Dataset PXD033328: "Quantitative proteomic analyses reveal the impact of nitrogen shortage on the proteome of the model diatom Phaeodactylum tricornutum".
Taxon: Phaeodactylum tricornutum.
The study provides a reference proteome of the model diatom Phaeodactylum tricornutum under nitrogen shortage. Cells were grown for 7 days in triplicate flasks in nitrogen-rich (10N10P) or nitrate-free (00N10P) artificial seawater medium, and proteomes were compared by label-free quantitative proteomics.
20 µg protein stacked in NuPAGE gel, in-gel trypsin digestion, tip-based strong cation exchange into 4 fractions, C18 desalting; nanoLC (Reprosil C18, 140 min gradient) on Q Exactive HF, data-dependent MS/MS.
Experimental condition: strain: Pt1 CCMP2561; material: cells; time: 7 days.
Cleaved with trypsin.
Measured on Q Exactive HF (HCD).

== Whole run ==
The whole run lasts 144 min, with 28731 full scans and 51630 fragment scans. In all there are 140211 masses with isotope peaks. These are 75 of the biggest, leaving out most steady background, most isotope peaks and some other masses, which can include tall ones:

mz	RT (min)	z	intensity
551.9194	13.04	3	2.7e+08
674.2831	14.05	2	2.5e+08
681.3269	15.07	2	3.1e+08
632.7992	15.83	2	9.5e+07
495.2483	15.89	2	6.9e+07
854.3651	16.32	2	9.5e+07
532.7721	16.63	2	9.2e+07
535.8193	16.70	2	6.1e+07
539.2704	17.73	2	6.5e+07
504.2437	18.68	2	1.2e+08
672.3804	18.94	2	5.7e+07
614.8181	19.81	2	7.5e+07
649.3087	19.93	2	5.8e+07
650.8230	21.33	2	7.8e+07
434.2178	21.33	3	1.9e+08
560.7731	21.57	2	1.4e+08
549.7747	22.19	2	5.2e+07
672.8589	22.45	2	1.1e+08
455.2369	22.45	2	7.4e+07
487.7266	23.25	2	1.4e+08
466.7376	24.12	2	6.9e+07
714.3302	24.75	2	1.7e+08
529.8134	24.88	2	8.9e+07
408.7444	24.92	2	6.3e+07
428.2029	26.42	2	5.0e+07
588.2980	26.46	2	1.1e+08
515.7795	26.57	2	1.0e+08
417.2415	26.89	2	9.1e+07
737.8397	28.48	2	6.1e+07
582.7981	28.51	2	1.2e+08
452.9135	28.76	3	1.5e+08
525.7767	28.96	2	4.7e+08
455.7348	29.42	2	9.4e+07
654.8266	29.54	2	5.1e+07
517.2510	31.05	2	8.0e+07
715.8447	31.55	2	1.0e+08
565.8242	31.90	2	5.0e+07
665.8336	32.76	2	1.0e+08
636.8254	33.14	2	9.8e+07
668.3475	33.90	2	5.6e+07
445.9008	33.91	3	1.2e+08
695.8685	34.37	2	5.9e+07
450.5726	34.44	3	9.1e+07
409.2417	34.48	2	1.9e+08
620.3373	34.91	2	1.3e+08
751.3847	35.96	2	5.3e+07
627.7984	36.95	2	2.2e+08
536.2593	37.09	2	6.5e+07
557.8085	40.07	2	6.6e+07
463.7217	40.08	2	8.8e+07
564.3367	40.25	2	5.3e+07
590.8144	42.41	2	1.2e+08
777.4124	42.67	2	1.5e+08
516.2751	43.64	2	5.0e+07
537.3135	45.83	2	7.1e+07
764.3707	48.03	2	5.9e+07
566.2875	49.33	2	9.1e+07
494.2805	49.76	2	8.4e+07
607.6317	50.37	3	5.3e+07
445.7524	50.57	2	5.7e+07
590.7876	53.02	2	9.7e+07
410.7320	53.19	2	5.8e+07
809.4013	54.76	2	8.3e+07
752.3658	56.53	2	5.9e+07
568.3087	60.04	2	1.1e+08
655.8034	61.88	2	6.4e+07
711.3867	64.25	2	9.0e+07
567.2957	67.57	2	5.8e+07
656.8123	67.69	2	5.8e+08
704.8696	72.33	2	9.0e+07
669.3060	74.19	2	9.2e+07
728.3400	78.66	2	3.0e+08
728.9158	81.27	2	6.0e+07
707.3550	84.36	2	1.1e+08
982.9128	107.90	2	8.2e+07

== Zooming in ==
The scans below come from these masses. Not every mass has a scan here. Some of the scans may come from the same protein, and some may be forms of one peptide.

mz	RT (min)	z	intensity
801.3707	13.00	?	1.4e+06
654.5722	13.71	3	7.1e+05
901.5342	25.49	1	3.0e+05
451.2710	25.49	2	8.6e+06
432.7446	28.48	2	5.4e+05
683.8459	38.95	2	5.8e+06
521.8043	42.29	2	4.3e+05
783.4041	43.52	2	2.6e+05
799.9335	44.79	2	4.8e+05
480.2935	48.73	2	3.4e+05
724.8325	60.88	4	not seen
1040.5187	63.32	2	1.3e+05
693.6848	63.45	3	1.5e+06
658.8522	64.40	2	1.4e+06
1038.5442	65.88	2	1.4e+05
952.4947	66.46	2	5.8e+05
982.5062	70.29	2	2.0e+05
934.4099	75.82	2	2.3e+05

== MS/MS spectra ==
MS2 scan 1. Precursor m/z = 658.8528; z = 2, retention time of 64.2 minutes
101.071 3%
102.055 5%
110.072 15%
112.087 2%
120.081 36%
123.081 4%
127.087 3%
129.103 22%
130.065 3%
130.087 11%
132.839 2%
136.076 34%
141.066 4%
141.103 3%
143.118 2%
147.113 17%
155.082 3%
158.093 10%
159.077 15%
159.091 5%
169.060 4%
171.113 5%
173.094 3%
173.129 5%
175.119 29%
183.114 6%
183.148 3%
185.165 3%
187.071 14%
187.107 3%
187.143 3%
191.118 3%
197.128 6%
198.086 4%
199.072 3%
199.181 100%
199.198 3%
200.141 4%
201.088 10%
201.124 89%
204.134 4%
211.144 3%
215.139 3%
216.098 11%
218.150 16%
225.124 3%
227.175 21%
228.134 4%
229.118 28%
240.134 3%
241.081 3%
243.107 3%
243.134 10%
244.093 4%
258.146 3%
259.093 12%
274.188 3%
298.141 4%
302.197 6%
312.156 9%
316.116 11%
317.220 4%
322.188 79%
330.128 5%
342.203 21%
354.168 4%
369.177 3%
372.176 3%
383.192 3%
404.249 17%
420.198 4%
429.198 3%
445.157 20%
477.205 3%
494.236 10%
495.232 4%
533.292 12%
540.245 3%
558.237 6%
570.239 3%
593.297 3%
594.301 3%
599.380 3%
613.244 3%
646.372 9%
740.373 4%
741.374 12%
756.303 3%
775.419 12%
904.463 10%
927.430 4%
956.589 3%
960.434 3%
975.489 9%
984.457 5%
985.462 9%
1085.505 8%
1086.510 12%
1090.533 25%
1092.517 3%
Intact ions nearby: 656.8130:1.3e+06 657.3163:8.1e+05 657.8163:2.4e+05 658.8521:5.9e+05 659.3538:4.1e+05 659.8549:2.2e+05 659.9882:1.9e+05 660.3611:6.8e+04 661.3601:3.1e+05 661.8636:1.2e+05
Potential peptides:
1) LLDAEEIESVAK	firm
From: CS domain-containing protein (PTTT1_LOCUS4428, A0A8J9SNE4)
Peak assignments: [(102.055, "E immonium"), (129.103, "y1-H2O"), (130.087, "y1-NH3"), (147.113, "y1"), (199.181, "a2"), (200.141, "y2-H2O"), (201.124, "y2-NH3"), (218.150, "y2"), (227.175, "b2"), (240.134, "int. SVA-H2O"), (258.146, "int. SVA"), (316.116, "int. DAE"), (317.220, "y3"), (330.128, "int. AEE"), (342.203, "b3"), (354.168, "int. EEI-H2O"), (372.176, "int. EEI"), (404.249, "y4"), (429.198, "int. LDAE"), (445.157, "int. DAEE"), (533.292, "y5"), (593.297, "y11-H2O++"), (646.372, "y6"), (775.419, "y7"), (904.463, "y8"), (975.489, "y9"), (1090.533, "y10")]

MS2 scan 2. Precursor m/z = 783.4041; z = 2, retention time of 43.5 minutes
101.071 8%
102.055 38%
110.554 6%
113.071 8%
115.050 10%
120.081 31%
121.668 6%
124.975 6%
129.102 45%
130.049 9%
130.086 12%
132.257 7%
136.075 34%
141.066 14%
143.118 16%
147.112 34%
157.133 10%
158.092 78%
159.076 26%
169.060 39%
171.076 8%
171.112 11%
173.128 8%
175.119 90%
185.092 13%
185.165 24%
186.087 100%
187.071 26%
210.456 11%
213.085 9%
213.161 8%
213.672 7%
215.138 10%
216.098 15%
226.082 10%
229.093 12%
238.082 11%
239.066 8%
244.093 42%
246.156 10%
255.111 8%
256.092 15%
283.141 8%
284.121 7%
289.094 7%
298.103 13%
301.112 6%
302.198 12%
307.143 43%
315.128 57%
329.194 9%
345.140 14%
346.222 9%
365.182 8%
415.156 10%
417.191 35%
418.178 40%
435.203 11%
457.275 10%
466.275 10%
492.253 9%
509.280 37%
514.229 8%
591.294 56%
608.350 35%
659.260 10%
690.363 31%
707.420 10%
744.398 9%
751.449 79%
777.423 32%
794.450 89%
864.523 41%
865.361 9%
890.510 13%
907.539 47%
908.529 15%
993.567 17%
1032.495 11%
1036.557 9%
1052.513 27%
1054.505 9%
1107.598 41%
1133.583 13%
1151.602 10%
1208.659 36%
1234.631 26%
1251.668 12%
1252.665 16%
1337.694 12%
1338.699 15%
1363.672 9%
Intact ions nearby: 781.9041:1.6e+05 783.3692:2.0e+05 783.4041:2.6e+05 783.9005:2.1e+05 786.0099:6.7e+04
Potential peptides:
1) NAETNEISVVYK[Carbamyl]R	good
From: Sigma 54 modulation/S30EA ribosomal protein C-terminal domain-containing protein (PHATRDRAFT_16962, B7GE66)
Peak assignments: [(102.055, "E immonium"), (136.075, "Y immonium"), (158.092, "a2"), (169.060, "b2-NH3"), (175.119, "y1"), (186.087, "b2"), (298.103, "b3-NH3"), (315.128, "b3"), (329.194, "y2-NH3"), (345.140, "int. ETN"), (346.222, "y2"), (492.253, "y3-NH3"), (509.280, "y3"), (608.350, "y4"), (659.260, "b6"), (707.420, "y5"), (777.423, "y6-NH3"), (794.450, "y6"), (890.510, "y7-NH3"), (907.539, "y7"), (1133.583, "y9-NH3"), (1234.631, "y10-NH3"), (1251.668, "y10"), (1252.665, "y10 M+1"), (1363.672, "y11-NH3")]

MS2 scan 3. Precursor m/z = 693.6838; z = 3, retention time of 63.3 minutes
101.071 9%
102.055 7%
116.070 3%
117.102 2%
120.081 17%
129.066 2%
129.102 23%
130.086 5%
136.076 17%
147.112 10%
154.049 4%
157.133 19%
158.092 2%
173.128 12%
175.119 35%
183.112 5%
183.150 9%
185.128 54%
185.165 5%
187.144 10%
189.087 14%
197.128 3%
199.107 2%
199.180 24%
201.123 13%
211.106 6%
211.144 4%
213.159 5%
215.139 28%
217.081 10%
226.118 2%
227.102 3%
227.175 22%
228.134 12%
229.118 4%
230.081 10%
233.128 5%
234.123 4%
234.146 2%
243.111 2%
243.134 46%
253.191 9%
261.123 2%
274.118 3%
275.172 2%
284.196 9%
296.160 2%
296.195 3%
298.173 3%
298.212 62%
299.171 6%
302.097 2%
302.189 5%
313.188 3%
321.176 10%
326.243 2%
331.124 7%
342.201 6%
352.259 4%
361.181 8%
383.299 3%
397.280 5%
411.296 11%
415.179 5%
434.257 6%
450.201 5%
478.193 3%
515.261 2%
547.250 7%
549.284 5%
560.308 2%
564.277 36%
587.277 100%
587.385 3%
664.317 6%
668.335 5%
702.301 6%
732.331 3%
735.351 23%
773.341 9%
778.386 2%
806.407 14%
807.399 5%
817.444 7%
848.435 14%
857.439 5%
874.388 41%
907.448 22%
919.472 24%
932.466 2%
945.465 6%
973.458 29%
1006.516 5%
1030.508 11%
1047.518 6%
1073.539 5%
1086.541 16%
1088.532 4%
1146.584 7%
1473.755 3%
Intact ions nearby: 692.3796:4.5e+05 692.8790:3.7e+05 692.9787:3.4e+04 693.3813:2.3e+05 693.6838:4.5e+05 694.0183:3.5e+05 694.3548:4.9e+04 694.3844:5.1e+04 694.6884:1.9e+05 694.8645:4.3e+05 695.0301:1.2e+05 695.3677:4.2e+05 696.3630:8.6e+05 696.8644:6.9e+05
Potential peptides:
1) SENFKPIEQVTLEPYER	firm
From: rRNA 2'-O-methyltransferase fibrillarin (PHATRDRAFT_48920, B7G8V5)
Peak assignments: [(101.071, "Q immonium"), (102.055, "E immonium"), (120.081, "F immonium"), (136.076, "Y immonium"), (158.092, "y1-NH3"), (175.119, "y1"), (189.087, "a2"), (217.081, "b2"), (331.124, "b3"), (450.201, "y3-NH3"), (478.193, "b4"), (547.250, "y4-NH3"), (564.277, "y4"), (806.407, "y6"), (907.448, "y7"), (945.465, "b8"), (1006.516, "y8"), (1473.755, "y12")]
Likely also present: ALLLVTADPEADR, 2+, precursor 692.38. Ions: b2 185.128, b3 298.212, y3 361.181, b4 411.296, y5 587.277, y6 702.301, y7 773.341, y8 874.388, y9 973.458, y10 1086.541

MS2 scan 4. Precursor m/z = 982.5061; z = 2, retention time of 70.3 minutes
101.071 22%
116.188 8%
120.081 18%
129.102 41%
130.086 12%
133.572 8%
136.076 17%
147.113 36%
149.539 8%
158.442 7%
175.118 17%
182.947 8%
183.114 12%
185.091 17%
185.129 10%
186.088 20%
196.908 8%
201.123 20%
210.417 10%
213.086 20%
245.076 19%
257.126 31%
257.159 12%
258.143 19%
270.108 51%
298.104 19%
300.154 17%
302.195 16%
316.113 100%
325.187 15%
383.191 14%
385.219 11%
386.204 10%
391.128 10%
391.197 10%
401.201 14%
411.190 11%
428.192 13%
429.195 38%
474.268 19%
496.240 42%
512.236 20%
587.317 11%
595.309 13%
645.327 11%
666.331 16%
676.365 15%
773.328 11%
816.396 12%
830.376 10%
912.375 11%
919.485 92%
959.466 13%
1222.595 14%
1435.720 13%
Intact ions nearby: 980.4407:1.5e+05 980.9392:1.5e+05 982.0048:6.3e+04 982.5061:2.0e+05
Potential peptides:
1) EDALVTLNSTPGVAVYGEK picked at isotope +1	good
From: rRNA 2'-O-methyltransferase fibrillarin (PHATRDRAFT_48920, B7G8V5)
Peak assignments: [(129.102, "y1-H2O"), (130.086, "y1-NH3"), (136.076, "Y immonium"), (147.113, "y1"), (183.114, "int. VT-H2O"), (185.129, "int. AL"), (201.123, "int. VT"), (245.076, "b2"), (258.143, "y2-H2O"), (298.104, "b3-H2O"), (300.154, "int. DAL"), (316.113, "b3"), (325.187, "int. PGVA"), (391.197, "int. AVYG"), (401.201, "a4"), (411.190, "b4-H2O"), (429.195, "b4"), (496.240, "y4"), (587.317, "int. PGVAVY"), (595.309, "y5"), (919.485, "y9"), (1435.720, "y14")]

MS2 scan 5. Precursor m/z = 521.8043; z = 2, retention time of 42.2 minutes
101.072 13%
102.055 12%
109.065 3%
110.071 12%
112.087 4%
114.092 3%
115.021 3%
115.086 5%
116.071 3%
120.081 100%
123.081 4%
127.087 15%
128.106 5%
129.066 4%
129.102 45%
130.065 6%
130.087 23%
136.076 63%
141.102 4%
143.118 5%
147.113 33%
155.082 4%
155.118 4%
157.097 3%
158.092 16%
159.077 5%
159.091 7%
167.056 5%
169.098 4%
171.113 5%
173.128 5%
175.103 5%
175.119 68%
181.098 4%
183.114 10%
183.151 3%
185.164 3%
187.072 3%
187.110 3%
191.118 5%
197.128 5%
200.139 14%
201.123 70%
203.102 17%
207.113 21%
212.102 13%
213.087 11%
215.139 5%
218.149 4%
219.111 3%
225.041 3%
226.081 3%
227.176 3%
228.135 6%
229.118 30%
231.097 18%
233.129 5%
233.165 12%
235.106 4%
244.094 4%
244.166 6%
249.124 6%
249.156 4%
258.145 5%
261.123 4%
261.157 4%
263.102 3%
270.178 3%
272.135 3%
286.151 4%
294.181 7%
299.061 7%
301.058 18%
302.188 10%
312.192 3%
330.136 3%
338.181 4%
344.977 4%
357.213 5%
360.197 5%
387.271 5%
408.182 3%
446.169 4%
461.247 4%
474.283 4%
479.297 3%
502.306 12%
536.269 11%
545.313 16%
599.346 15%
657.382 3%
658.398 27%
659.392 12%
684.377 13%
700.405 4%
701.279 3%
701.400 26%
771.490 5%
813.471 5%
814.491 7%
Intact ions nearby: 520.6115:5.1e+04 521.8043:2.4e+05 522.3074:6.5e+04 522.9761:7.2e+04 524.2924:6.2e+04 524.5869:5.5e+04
Potential peptides:
1) DLLGVAK[Carbamyl]QR	good
From: rRNA 2'-O-methyltransferase fibrillarin (PHATRDRAFT_48920, B7G8V5)
Peak assignments: [(101.072, "Q immonium"), (112.087, "R-NH3 immonium"), (158.092, "y1-NH3"), (175.119, "y1"), (201.123, "a2"), (228.135, "int. GVA"), (229.118, "b2"), (286.151, "y2-NH3"), (474.283, "y3"), (545.313, "y4"), (684.377, "y6-NH3"), (701.400, "y6"), (814.491, "y7")]

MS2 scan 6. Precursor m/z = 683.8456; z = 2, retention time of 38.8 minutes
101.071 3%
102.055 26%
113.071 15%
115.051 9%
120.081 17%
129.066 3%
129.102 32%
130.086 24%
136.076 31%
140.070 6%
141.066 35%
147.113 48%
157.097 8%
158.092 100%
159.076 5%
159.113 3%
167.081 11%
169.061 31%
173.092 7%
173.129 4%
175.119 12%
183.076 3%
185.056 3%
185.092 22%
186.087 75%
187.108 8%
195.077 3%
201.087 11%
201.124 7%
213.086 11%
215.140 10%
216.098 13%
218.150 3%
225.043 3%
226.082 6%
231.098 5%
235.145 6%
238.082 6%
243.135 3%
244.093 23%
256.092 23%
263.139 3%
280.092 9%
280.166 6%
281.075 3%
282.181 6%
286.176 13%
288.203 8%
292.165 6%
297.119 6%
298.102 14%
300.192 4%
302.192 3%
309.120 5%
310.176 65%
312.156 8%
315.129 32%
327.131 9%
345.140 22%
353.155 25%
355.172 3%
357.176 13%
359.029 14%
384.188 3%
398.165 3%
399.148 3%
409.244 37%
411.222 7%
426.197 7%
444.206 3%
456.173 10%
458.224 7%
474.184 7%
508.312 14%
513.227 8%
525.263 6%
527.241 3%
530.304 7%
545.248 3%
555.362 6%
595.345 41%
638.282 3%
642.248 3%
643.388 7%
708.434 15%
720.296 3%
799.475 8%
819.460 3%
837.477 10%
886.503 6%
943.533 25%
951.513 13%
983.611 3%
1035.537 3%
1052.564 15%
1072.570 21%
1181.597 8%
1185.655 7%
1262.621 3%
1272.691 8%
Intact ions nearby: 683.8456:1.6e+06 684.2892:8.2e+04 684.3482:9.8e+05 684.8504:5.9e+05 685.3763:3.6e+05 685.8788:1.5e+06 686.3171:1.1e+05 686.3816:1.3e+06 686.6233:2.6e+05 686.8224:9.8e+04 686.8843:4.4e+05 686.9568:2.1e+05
Against scan 2, the neutral mass is about 199.12 Da lighter. Shared peaks include scan 2's b2 and b3. Moved by the same mass: that scan's y5 to 508.312 (y4 here), y6 to 595.345 (y5 here), y7 to 708.434 (y6 here), y10 to 1052.564 (y9 here).
Potential peptides:
1) NAETNEISVVYK	firm
From: Sigma 54 modulation/S30EA ribosomal protein C-terminal domain-containing protein (PHATRDRAFT_16962, B7GE66)
Peak assignments: [(102.055, "E immonium"), (129.102, "y1-H2O"), (130.086, "y1-NH3"), (136.076, "Y immonium"), (147.113, "y1"), (158.092, "a2"), (159.113, "int. SV-CO"), (169.061, "b2-NH3"), (173.092, "int. AE-CO"), (173.129, "int. IS-CO"), (183.076, "int. AE-H2O"), (186.087, "b2"), (187.108, "int. SV"), (201.087, "int. AE"), (201.124, "int. IS"), (213.086, "int. ET-H2O"), (215.140, "int. EI-CO"), (216.098, "int. TN"), (226.082, "int. NE-H2O"), (231.098, "int. ET"), (235.145, "int. VY-CO"), (243.135, "int. EI"), (244.093, "int. NE"), (263.139, "int. VY"), (282.181, "int. ISV-H2O"), (286.176, "int. SVV"), (292.165, "y2-H2O"), (297.119, "b3-H2O"), (298.102, "b3-NH3"), (300.192, "int. ISV"), (310.176, "y2"), (315.129, "b3"), (327.131, "int. ETN-H2O"), (345.140, "int. ETN"), (357.176, "int. NEI"), (398.165, "b4-H2O"), (399.148, "b4-NH3"), (409.244, "y3"), (444.206, "int. NEIS"), (458.224, "int. TNEI"), (474.184, "int. ETNE"), (508.312, "y4"), (595.345, "y5"), (708.434, "y6"), (819.460, "y7-H2O"), (837.477, "y7"), (951.513, "y8"), (1035.537, "y9-NH3"), (1052.564, "y9"), (1181.597, "y10")]

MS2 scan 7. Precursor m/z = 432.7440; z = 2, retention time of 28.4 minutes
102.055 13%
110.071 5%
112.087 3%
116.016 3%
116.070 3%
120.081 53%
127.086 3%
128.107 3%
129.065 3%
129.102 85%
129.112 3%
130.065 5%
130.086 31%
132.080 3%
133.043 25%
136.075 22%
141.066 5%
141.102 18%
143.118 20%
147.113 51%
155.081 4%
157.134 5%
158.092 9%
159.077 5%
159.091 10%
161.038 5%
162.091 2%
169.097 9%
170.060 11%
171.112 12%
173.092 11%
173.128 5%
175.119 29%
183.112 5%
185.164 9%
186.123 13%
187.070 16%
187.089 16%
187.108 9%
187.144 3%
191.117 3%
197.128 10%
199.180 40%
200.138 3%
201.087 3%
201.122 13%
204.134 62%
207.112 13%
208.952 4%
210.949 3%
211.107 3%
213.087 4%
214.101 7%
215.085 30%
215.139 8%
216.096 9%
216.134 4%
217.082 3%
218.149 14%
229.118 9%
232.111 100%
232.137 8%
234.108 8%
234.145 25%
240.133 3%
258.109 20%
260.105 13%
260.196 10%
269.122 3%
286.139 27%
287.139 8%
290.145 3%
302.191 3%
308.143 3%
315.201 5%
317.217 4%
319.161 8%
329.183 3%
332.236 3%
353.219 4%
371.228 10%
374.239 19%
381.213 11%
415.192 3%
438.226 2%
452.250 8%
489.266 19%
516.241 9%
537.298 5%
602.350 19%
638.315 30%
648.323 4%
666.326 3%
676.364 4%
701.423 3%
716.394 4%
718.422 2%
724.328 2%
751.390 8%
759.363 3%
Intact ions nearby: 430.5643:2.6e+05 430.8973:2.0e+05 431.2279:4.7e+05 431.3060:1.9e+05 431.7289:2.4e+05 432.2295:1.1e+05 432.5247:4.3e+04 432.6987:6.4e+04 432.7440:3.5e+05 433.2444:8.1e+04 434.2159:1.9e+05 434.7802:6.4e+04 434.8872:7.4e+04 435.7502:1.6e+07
Potential peptides:
1) IIGEAFSK	firm
From: CS domain-containing protein (PTTT1_LOCUS4428, A0A8J9SNE4)
Peak assignments: [(102.055, "E immonium"), (120.081, "F immonium"), (129.102, "y1-H2O"), (130.086, "y1-NH3"), (147.113, "y1"), (199.180, "a2"), (216.134, "y2-H2O"), (234.145, "y2"), (258.109, "int. GEA"), (381.213, "y3"), (452.250, "y4"), (638.315, "y6")]
Likely also present: C[Carbamidomethyl]VIDGIGK, 2+, precursor 431.23. Ions: y2 204.134, b2 260.105, y3 317.217, y4 374.239, y5 489.266, y6 602.350, y7 701.423

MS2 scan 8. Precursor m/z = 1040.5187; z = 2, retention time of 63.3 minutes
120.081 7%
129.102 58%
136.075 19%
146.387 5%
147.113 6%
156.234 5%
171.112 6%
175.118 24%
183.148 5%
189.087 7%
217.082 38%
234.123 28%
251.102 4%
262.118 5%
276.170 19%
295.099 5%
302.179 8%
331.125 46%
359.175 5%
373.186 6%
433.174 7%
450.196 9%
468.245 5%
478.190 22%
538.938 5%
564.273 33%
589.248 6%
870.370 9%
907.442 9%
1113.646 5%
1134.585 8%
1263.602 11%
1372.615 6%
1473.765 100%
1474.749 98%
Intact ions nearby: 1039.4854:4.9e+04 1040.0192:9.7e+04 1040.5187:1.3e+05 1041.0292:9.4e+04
Potential peptides:
1) SENFKPIEQVTLEPYER picked at isotope +1	firm
From: rRNA 2'-O-methyltransferase fibrillarin (PHATRDRAFT_48920, B7G8V5)
Peak assignments: [(120.081, "F immonium"), (136.075, "Y immonium"), (175.118, "y1"), (189.087, "a2"), (217.082, "b2"), (234.123, "int. NF-CO"), (262.118, "int. NF"), (276.170, "int. FK"), (331.125, "b3"), (450.196, "y3-NH3"), (468.245, "int. PIEQ"), (478.190, "b4"), (564.273, "y4"), (907.442, "y7"), (1134.585, "y9"), (1263.602, "y10"), (1473.765, "y12")]

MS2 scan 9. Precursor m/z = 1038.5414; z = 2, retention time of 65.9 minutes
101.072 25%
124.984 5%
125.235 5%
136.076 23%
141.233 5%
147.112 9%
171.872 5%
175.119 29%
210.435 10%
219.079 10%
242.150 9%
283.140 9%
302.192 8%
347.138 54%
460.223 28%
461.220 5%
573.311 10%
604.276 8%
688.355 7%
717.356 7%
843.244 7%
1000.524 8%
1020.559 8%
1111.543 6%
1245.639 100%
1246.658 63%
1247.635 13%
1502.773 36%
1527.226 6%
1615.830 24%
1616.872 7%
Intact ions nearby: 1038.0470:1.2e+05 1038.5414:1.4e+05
Potential peptides:
1) M[Oxidation]AQIISGIPETTSLQTVNR picked at isotope +1	good
From: acetyl-CoA C-acyltransferase (PTTT1_LOCUS12041, A0A8J9SZ33)
Peak assignments: [(101.072, "Q immonium"), (175.119, "y1"), (219.079, "b2"), (242.150, "int. QI"), (283.140, "b3-CH4SO"), (347.138, "b3"), (460.223, "b4"), (573.311, "b5"), (717.356, "b7"), (1245.639, "y11"), (1502.773, "y14")]

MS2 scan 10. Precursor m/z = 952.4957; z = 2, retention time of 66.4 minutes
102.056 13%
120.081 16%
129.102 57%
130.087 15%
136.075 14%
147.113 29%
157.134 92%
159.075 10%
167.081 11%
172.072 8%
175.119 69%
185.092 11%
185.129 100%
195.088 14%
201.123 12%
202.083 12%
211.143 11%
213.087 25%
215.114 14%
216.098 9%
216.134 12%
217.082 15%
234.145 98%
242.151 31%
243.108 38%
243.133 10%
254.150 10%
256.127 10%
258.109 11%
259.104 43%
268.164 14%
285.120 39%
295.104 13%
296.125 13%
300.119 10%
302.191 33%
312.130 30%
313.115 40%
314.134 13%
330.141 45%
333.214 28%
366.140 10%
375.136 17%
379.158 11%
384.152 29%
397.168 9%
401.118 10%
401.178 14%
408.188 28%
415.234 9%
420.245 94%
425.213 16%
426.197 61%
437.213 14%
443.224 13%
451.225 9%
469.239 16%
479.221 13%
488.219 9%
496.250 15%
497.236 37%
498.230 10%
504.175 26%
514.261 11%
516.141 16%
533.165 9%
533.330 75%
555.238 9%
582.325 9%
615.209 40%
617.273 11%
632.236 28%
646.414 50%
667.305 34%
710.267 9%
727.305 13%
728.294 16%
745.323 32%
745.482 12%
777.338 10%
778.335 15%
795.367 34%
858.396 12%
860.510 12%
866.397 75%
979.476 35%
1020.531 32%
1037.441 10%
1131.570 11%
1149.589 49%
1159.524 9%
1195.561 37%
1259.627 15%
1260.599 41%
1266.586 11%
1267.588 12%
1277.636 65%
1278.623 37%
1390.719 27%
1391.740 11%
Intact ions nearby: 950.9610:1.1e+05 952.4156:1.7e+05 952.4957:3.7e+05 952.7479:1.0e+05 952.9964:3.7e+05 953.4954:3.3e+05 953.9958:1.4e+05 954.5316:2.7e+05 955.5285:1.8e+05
Potential peptides:
1) LASNGAIQEC[Carbamidomethyl]DVILSVSK	firm
From: Sigma 54 modulation/S30EA ribosomal protein C-terminal domain-containing protein (PHATRDRAFT_16962, B7GE66)
Peak assignments: [(102.056, "E immonium"), (129.102, "y1-H2O"), (130.087, "y1-NH3"), (147.113, "y1"), (157.134, "a2"), (159.075, "int. AS"), (172.072, "int. NG"), (185.129, "b2"), (201.123, "int. LS"), (202.083, "int. SN"), (216.134, "y2-H2O"), (234.145, "y2"), (242.151, "int. IQ"), (243.108, "int. NGA"), (254.150, "b3-H2O"), (258.109, "int. QE"), (259.104, "int. SNG"), (330.141, "int. ASNG"), (333.214, "y3"), (375.136, "int. C[Carbamidomethyl]DV"), (420.245, "y4"), (425.213, "b5-H2O"), (426.197, "b5-NH3"), (443.224, "b5"), (488.219, "int. C[Carbamidomethyl]DVI"), (496.250, "b6-H2O"), (497.236, "b6-NH3"), (504.175, "int. EC[Carbamidomethyl]DV"), (514.261, "b6"), (533.165, "int. QEC[Carbamidomethyl]D"), (533.330, "y5"), (646.414, "y6"), (745.482, "y7"), (860.510, "y8"), (1020.531, "y9"), (1131.570, "y10-H2O"), (1149.589, "y10"), (1259.627, "y11-H2O"), (1260.599, "y11-NH3"), (1277.636, "y11"), (1390.719, "y12")]

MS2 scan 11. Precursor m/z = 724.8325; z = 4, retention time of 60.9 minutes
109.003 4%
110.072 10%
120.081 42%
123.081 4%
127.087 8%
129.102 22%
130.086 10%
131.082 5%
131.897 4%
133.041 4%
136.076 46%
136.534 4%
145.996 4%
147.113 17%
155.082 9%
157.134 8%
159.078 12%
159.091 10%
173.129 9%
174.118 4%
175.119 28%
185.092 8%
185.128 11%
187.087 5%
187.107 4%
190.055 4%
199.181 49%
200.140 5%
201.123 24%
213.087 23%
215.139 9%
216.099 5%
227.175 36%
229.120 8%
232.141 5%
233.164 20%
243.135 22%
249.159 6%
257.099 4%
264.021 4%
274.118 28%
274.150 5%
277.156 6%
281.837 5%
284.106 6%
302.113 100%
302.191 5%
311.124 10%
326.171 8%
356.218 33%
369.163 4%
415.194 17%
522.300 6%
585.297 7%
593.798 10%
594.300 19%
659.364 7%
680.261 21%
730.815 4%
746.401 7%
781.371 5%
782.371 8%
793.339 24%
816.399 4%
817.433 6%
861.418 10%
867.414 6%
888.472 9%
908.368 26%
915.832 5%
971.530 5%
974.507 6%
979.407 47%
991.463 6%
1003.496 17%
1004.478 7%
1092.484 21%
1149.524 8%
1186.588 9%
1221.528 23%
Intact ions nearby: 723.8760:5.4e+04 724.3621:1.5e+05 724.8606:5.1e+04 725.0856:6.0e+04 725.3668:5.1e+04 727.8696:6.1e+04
Potential peptides:
1) GTSIIC[Carbamidomethyl]HNESPDM[Oxidation]YASIDAASHALYR picked at isotope +1	good
From: Sigma 54 modulation/S30EA ribosomal protein C-terminal domain-containing protein (PHATRDRAFT_16962, B7GE66)
Peak assignments: [(110.072, "H immonium"), (131.082, "a2"), (136.076, "Y immonium"), (159.078, "b2"), (175.119, "y1"), (522.300, "y4"), (593.798, "y11-NH3++"), (594.300, "y11-NH3++ M+1"), (659.364, "y5"), (746.401, "y6"), (817.433, "y7"), (888.472, "y8"), (1003.496, "y9"), (1186.588, "y11-NH3")]

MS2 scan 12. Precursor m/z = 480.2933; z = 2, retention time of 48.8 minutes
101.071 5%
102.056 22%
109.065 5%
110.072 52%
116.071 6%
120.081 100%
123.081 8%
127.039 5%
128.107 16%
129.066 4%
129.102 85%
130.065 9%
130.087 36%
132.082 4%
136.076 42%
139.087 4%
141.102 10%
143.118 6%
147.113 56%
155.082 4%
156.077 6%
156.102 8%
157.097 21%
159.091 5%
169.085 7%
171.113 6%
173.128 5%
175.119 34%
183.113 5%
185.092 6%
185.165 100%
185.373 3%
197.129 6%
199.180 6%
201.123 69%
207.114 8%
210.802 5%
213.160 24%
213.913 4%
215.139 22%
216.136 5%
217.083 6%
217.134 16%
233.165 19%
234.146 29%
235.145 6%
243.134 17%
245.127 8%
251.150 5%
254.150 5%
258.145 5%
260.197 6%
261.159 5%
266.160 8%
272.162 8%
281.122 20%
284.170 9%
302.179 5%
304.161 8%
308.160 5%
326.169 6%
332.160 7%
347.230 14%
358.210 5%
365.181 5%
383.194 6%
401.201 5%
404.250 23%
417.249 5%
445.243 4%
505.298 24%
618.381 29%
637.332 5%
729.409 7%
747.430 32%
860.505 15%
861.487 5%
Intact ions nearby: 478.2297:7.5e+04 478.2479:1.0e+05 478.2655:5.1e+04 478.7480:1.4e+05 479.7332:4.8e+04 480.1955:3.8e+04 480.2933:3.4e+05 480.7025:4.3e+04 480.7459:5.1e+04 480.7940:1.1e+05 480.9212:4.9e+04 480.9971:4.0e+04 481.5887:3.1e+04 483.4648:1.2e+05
Potential peptides:
1) VLELTGLSK	firm
From: acetyl-CoA C-acyltransferase (PTTT1_LOCUS12041, A0A8J9SZ33)
Peak assignments: [(102.056, "E immonium"), (129.102, "y1-H2O"), (130.087, "y1-NH3"), (147.113, "y1"), (185.165, "a2"), (213.160, "b2"), (216.136, "y2-H2O"), (234.146, "y2"), (254.150, "int. LTG-H2O"), (258.145, "int. GLS"), (272.162, "int. LTG"), (347.230, "y3"), (401.201, "int. ELTG"), (404.250, "y4"), (505.298, "y5"), (618.381, "y6"), (729.409, "y7-H2O"), (747.430, "y7"), (860.505, "y8")]

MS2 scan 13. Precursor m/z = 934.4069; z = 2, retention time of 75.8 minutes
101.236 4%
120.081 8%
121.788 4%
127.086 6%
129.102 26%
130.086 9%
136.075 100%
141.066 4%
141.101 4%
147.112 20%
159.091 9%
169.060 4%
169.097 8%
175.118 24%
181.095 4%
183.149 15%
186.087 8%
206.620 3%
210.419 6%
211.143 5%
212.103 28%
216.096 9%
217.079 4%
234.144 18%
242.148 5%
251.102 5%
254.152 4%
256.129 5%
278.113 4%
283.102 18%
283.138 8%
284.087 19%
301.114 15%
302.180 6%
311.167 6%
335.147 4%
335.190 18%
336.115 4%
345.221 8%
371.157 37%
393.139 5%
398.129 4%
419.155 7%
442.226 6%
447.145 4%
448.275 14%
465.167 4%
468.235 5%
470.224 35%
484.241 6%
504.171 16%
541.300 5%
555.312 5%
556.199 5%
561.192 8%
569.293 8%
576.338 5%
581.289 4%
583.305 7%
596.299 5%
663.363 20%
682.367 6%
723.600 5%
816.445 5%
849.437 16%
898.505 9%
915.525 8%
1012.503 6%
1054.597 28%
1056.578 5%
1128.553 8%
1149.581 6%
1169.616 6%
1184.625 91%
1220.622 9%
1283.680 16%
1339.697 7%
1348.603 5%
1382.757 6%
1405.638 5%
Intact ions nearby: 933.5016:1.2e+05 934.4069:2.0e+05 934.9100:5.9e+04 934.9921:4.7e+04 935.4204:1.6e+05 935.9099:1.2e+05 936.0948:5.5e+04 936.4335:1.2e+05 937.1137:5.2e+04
Potential peptides:
1) QGDYGGYDYWSQLTSK	firm
From: CS domain-containing protein (PTTT1_LOCUS4428, A0A8J9SNE4)
Peak assignments: [(129.102, "y1-H2O"), (130.086, "y1-NH3"), (136.075, "Y immonium"), (147.112, "y1"), (159.091, "W immonium"), (169.060, "b2-NH3"), (186.087, "b2"), (234.144, "y2"), (278.113, "int. YGG"), (283.102, "b3-H2O"), (284.087, "b3-NH3"), (301.114, "b3"), (335.190, "y3"), (336.115, "int. GDY"), (393.139, "int. GDYG"), (447.145, "b4-NH3"), (448.275, "y4"), (504.171, "b5-NH3"), (561.192, "b6-NH3"), (576.338, "y5"), (663.363, "y6"), (849.437, "y7"), (1012.503, "y8")]

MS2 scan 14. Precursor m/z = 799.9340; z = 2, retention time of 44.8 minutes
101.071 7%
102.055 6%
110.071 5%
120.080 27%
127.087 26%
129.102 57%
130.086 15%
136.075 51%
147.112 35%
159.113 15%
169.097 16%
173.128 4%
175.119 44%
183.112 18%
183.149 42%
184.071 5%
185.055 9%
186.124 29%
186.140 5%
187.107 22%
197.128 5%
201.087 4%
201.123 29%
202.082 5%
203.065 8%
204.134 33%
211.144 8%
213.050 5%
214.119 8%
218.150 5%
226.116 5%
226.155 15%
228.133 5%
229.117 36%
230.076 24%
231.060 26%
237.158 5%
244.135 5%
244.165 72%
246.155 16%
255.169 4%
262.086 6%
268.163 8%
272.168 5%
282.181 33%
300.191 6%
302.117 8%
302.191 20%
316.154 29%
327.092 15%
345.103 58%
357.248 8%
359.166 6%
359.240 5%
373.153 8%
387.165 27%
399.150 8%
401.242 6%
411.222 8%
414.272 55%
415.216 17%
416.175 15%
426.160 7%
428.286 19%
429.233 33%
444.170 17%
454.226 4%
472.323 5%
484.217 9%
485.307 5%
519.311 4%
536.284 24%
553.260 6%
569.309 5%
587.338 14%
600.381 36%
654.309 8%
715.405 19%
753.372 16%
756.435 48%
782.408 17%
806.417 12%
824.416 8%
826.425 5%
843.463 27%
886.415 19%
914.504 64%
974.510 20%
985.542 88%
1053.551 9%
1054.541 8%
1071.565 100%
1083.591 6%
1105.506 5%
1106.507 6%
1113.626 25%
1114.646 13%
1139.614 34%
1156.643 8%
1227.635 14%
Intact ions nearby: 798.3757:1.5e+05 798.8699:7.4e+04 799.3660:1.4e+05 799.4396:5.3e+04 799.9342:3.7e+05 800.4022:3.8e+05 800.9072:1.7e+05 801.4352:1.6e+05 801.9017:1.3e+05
Potential peptides:
1) ISVEVPPATGETVATK	firm
From: rRNA 2'-O-methyltransferase fibrillarin (PHATRDRAFT_48920, B7G8V5)
Peak assignments: [(102.055, "E immonium"), (129.102, "y1-H2O"), (130.086, "y1-NH3"), (147.112, "y1"), (173.128, "a2"), (183.112, "b2-H2O"), (201.123, "b2"), (282.181, "b3-H2O"), (300.191, "b3"), (401.242, "y4-NH3"), (411.222, "b4-H2O"), (429.233, "b4"), (519.311, "y5"), (536.284, "y11++"), (806.417, "y8"), (974.510, "y10"), (1053.551, "y11-H2O"), (1054.541, "y11-NH3"), (1071.565, "y11")]

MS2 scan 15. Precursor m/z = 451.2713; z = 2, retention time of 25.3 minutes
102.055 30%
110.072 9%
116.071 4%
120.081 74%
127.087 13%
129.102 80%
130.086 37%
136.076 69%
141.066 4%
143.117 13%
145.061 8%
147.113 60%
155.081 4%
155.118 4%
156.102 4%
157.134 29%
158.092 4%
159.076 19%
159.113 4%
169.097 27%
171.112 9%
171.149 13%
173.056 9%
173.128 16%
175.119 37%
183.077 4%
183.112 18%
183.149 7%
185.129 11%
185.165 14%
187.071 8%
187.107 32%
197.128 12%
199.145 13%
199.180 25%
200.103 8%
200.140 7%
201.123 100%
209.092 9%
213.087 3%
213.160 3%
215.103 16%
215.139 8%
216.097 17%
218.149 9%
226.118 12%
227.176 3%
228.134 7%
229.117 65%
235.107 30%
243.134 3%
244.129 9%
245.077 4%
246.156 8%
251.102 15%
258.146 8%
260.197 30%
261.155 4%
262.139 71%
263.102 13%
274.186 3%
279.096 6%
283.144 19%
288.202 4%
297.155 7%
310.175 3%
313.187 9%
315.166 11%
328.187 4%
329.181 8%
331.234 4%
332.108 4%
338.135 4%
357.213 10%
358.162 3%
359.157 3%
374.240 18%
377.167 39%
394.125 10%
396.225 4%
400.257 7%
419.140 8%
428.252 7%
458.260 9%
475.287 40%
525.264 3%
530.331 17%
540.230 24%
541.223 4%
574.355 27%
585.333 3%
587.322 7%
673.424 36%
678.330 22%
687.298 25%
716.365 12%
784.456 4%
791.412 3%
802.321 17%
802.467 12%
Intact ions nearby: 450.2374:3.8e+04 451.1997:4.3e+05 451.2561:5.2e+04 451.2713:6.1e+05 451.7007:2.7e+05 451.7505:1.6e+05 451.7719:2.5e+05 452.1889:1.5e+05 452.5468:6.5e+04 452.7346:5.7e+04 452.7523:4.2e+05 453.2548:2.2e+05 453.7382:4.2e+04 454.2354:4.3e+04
Potential peptides:
1) VEVVTNLK	firm
From: Sigma 54 modulation/S30EA ribosomal protein C-terminal domain-containing protein (PHATRDRAFT_16962, B7GE66)
Peak assignments: [(102.055, "E immonium"), (129.102, "y1-H2O"), (130.086, "y1-NH3"), (147.113, "y1"), (201.123, "a2"), (229.117, "b2"), (260.197, "y2"), (297.155, "int. VTN-H2O"), (310.175, "b3-H2O"), (315.166, "int. VTN"), (328.187, "b3"), (329.181, "int. TNL"), (357.213, "y3-NH3"), (374.240, "y3"), (428.252, "int. VTNL"), (458.260, "y4-NH3"), (475.287, "y4"), (574.355, "y5"), (673.424, "y6"), (784.456, "y7-H2O"), (802.467, "y7")]
Likely also present: VDFYDDK, 2+, precursor 451.20. Ions: b2 215.103, y2 262.139, y3 377.167, y4 540.230, y5 687.298, y6 802.321

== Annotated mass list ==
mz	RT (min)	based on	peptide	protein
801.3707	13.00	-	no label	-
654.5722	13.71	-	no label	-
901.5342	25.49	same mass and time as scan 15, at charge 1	VEVVTNLK	Sigma 54 modulation/S30EA ribosomal protein C-terminal domain-containing protein (B7GE66)
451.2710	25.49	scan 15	VEVVTNLK	Sigma 54 modulation/S30EA ribosomal protein C-terminal domain-containing protein (B7GE66)
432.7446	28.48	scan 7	IIGEAFSK	CS domain-containing protein (A0A8J9SNE4)
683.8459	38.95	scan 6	NAETNEISVVYK	Sigma 54 modulation/S30EA ribosomal protein C-terminal domain-containing protein (B7GE66)
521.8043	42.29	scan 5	DLLGVAK[Carbamyl]QR	rRNA 2'-O-methyltransferase fibrillarin (B7G8V5)
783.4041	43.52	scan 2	NAETNEISVVYK[Carbamyl]R	Sigma 54 modulation/S30EA ribosomal protein C-terminal domain-containing protein (B7GE66)
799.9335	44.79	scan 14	ISVEVPPATGETVATK	rRNA 2'-O-methyltransferase fibrillarin (B7G8V5)
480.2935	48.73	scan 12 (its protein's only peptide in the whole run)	VLELTGLSK	acetyl-CoA C-acyltransferase (A0A8J9SZ33) (rests on one peptide)
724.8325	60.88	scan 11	GTSIIC[Carbamidomethyl]HNESPDM[Oxidation]YASIDAASHALYR picked at isotope +1	Sigma 54 modulation/S30EA ribosomal protein C-terminal domain-containing protein (B7GE66)
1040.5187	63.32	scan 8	SENFKPIEQVTLEPYER picked at isotope +1	rRNA 2'-O-methyltransferase fibrillarin (B7G8V5)
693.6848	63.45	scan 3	SENFKPIEQVTLEPYER	rRNA 2'-O-methyltransferase fibrillarin (B7G8V5)
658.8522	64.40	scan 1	LLDAEEIESVAK	CS domain-containing protein (A0A8J9SNE4)
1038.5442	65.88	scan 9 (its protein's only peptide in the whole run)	M[Oxidation]AQIISGIPETTSLQTVNR picked at isotope +1	acetyl-CoA C-acyltransferase (A0A8J9SZ33) (rests on one peptide)
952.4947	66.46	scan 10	LASNGAIQEC[Carbamidomethyl]DVILSVSK	Sigma 54 modulation/S30EA ribosomal protein C-terminal domain-containing protein (B7GE66)
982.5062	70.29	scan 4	EDALVTLNSTPGVAVYGEK picked at isotope +1	rRNA 2'-O-methyltransferase fibrillarin (B7G8V5)
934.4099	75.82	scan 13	QGDYGGYDYWSQLTSK	CS domain-containing protein (A0A8J9SNE4)

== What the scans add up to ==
- Scans 1, 7 and 13: 3 peptides of CS domain-containing protein (PTTT1_LOCUS4428, A0A8J9SNE4). These scans cover residues 19-30, 193-208 and 242-249 of its 272 residues.
- Scans 2, 6, 10, 11 and 15: 5 peptides of Sigma 54 modulation/S30EA ribosomal protein C-terminal domain-containing protein (PHATRDRAFT_16962, B7GE66). These scans cover residues 41-58, 68-101 and 187-199 of its 209 residues.
- Scans 3, 4, 5, 8 and 14: 4 peptides of rRNA 2'-O-methyltransferase fibrillarin (PHATRDRAFT_48920, B7G8V5). These scans cover residues 91-109, 111-126, 194-202 and 283-299 of its 317 residues.
- Scans 9 and 12: 2 peptides of acetyl-CoA C-acyltransferase (PTTT1_LOCUS12041, A0A8J9SZ33). These scans cover residues 73-91 and 288-296 of its 386 residues.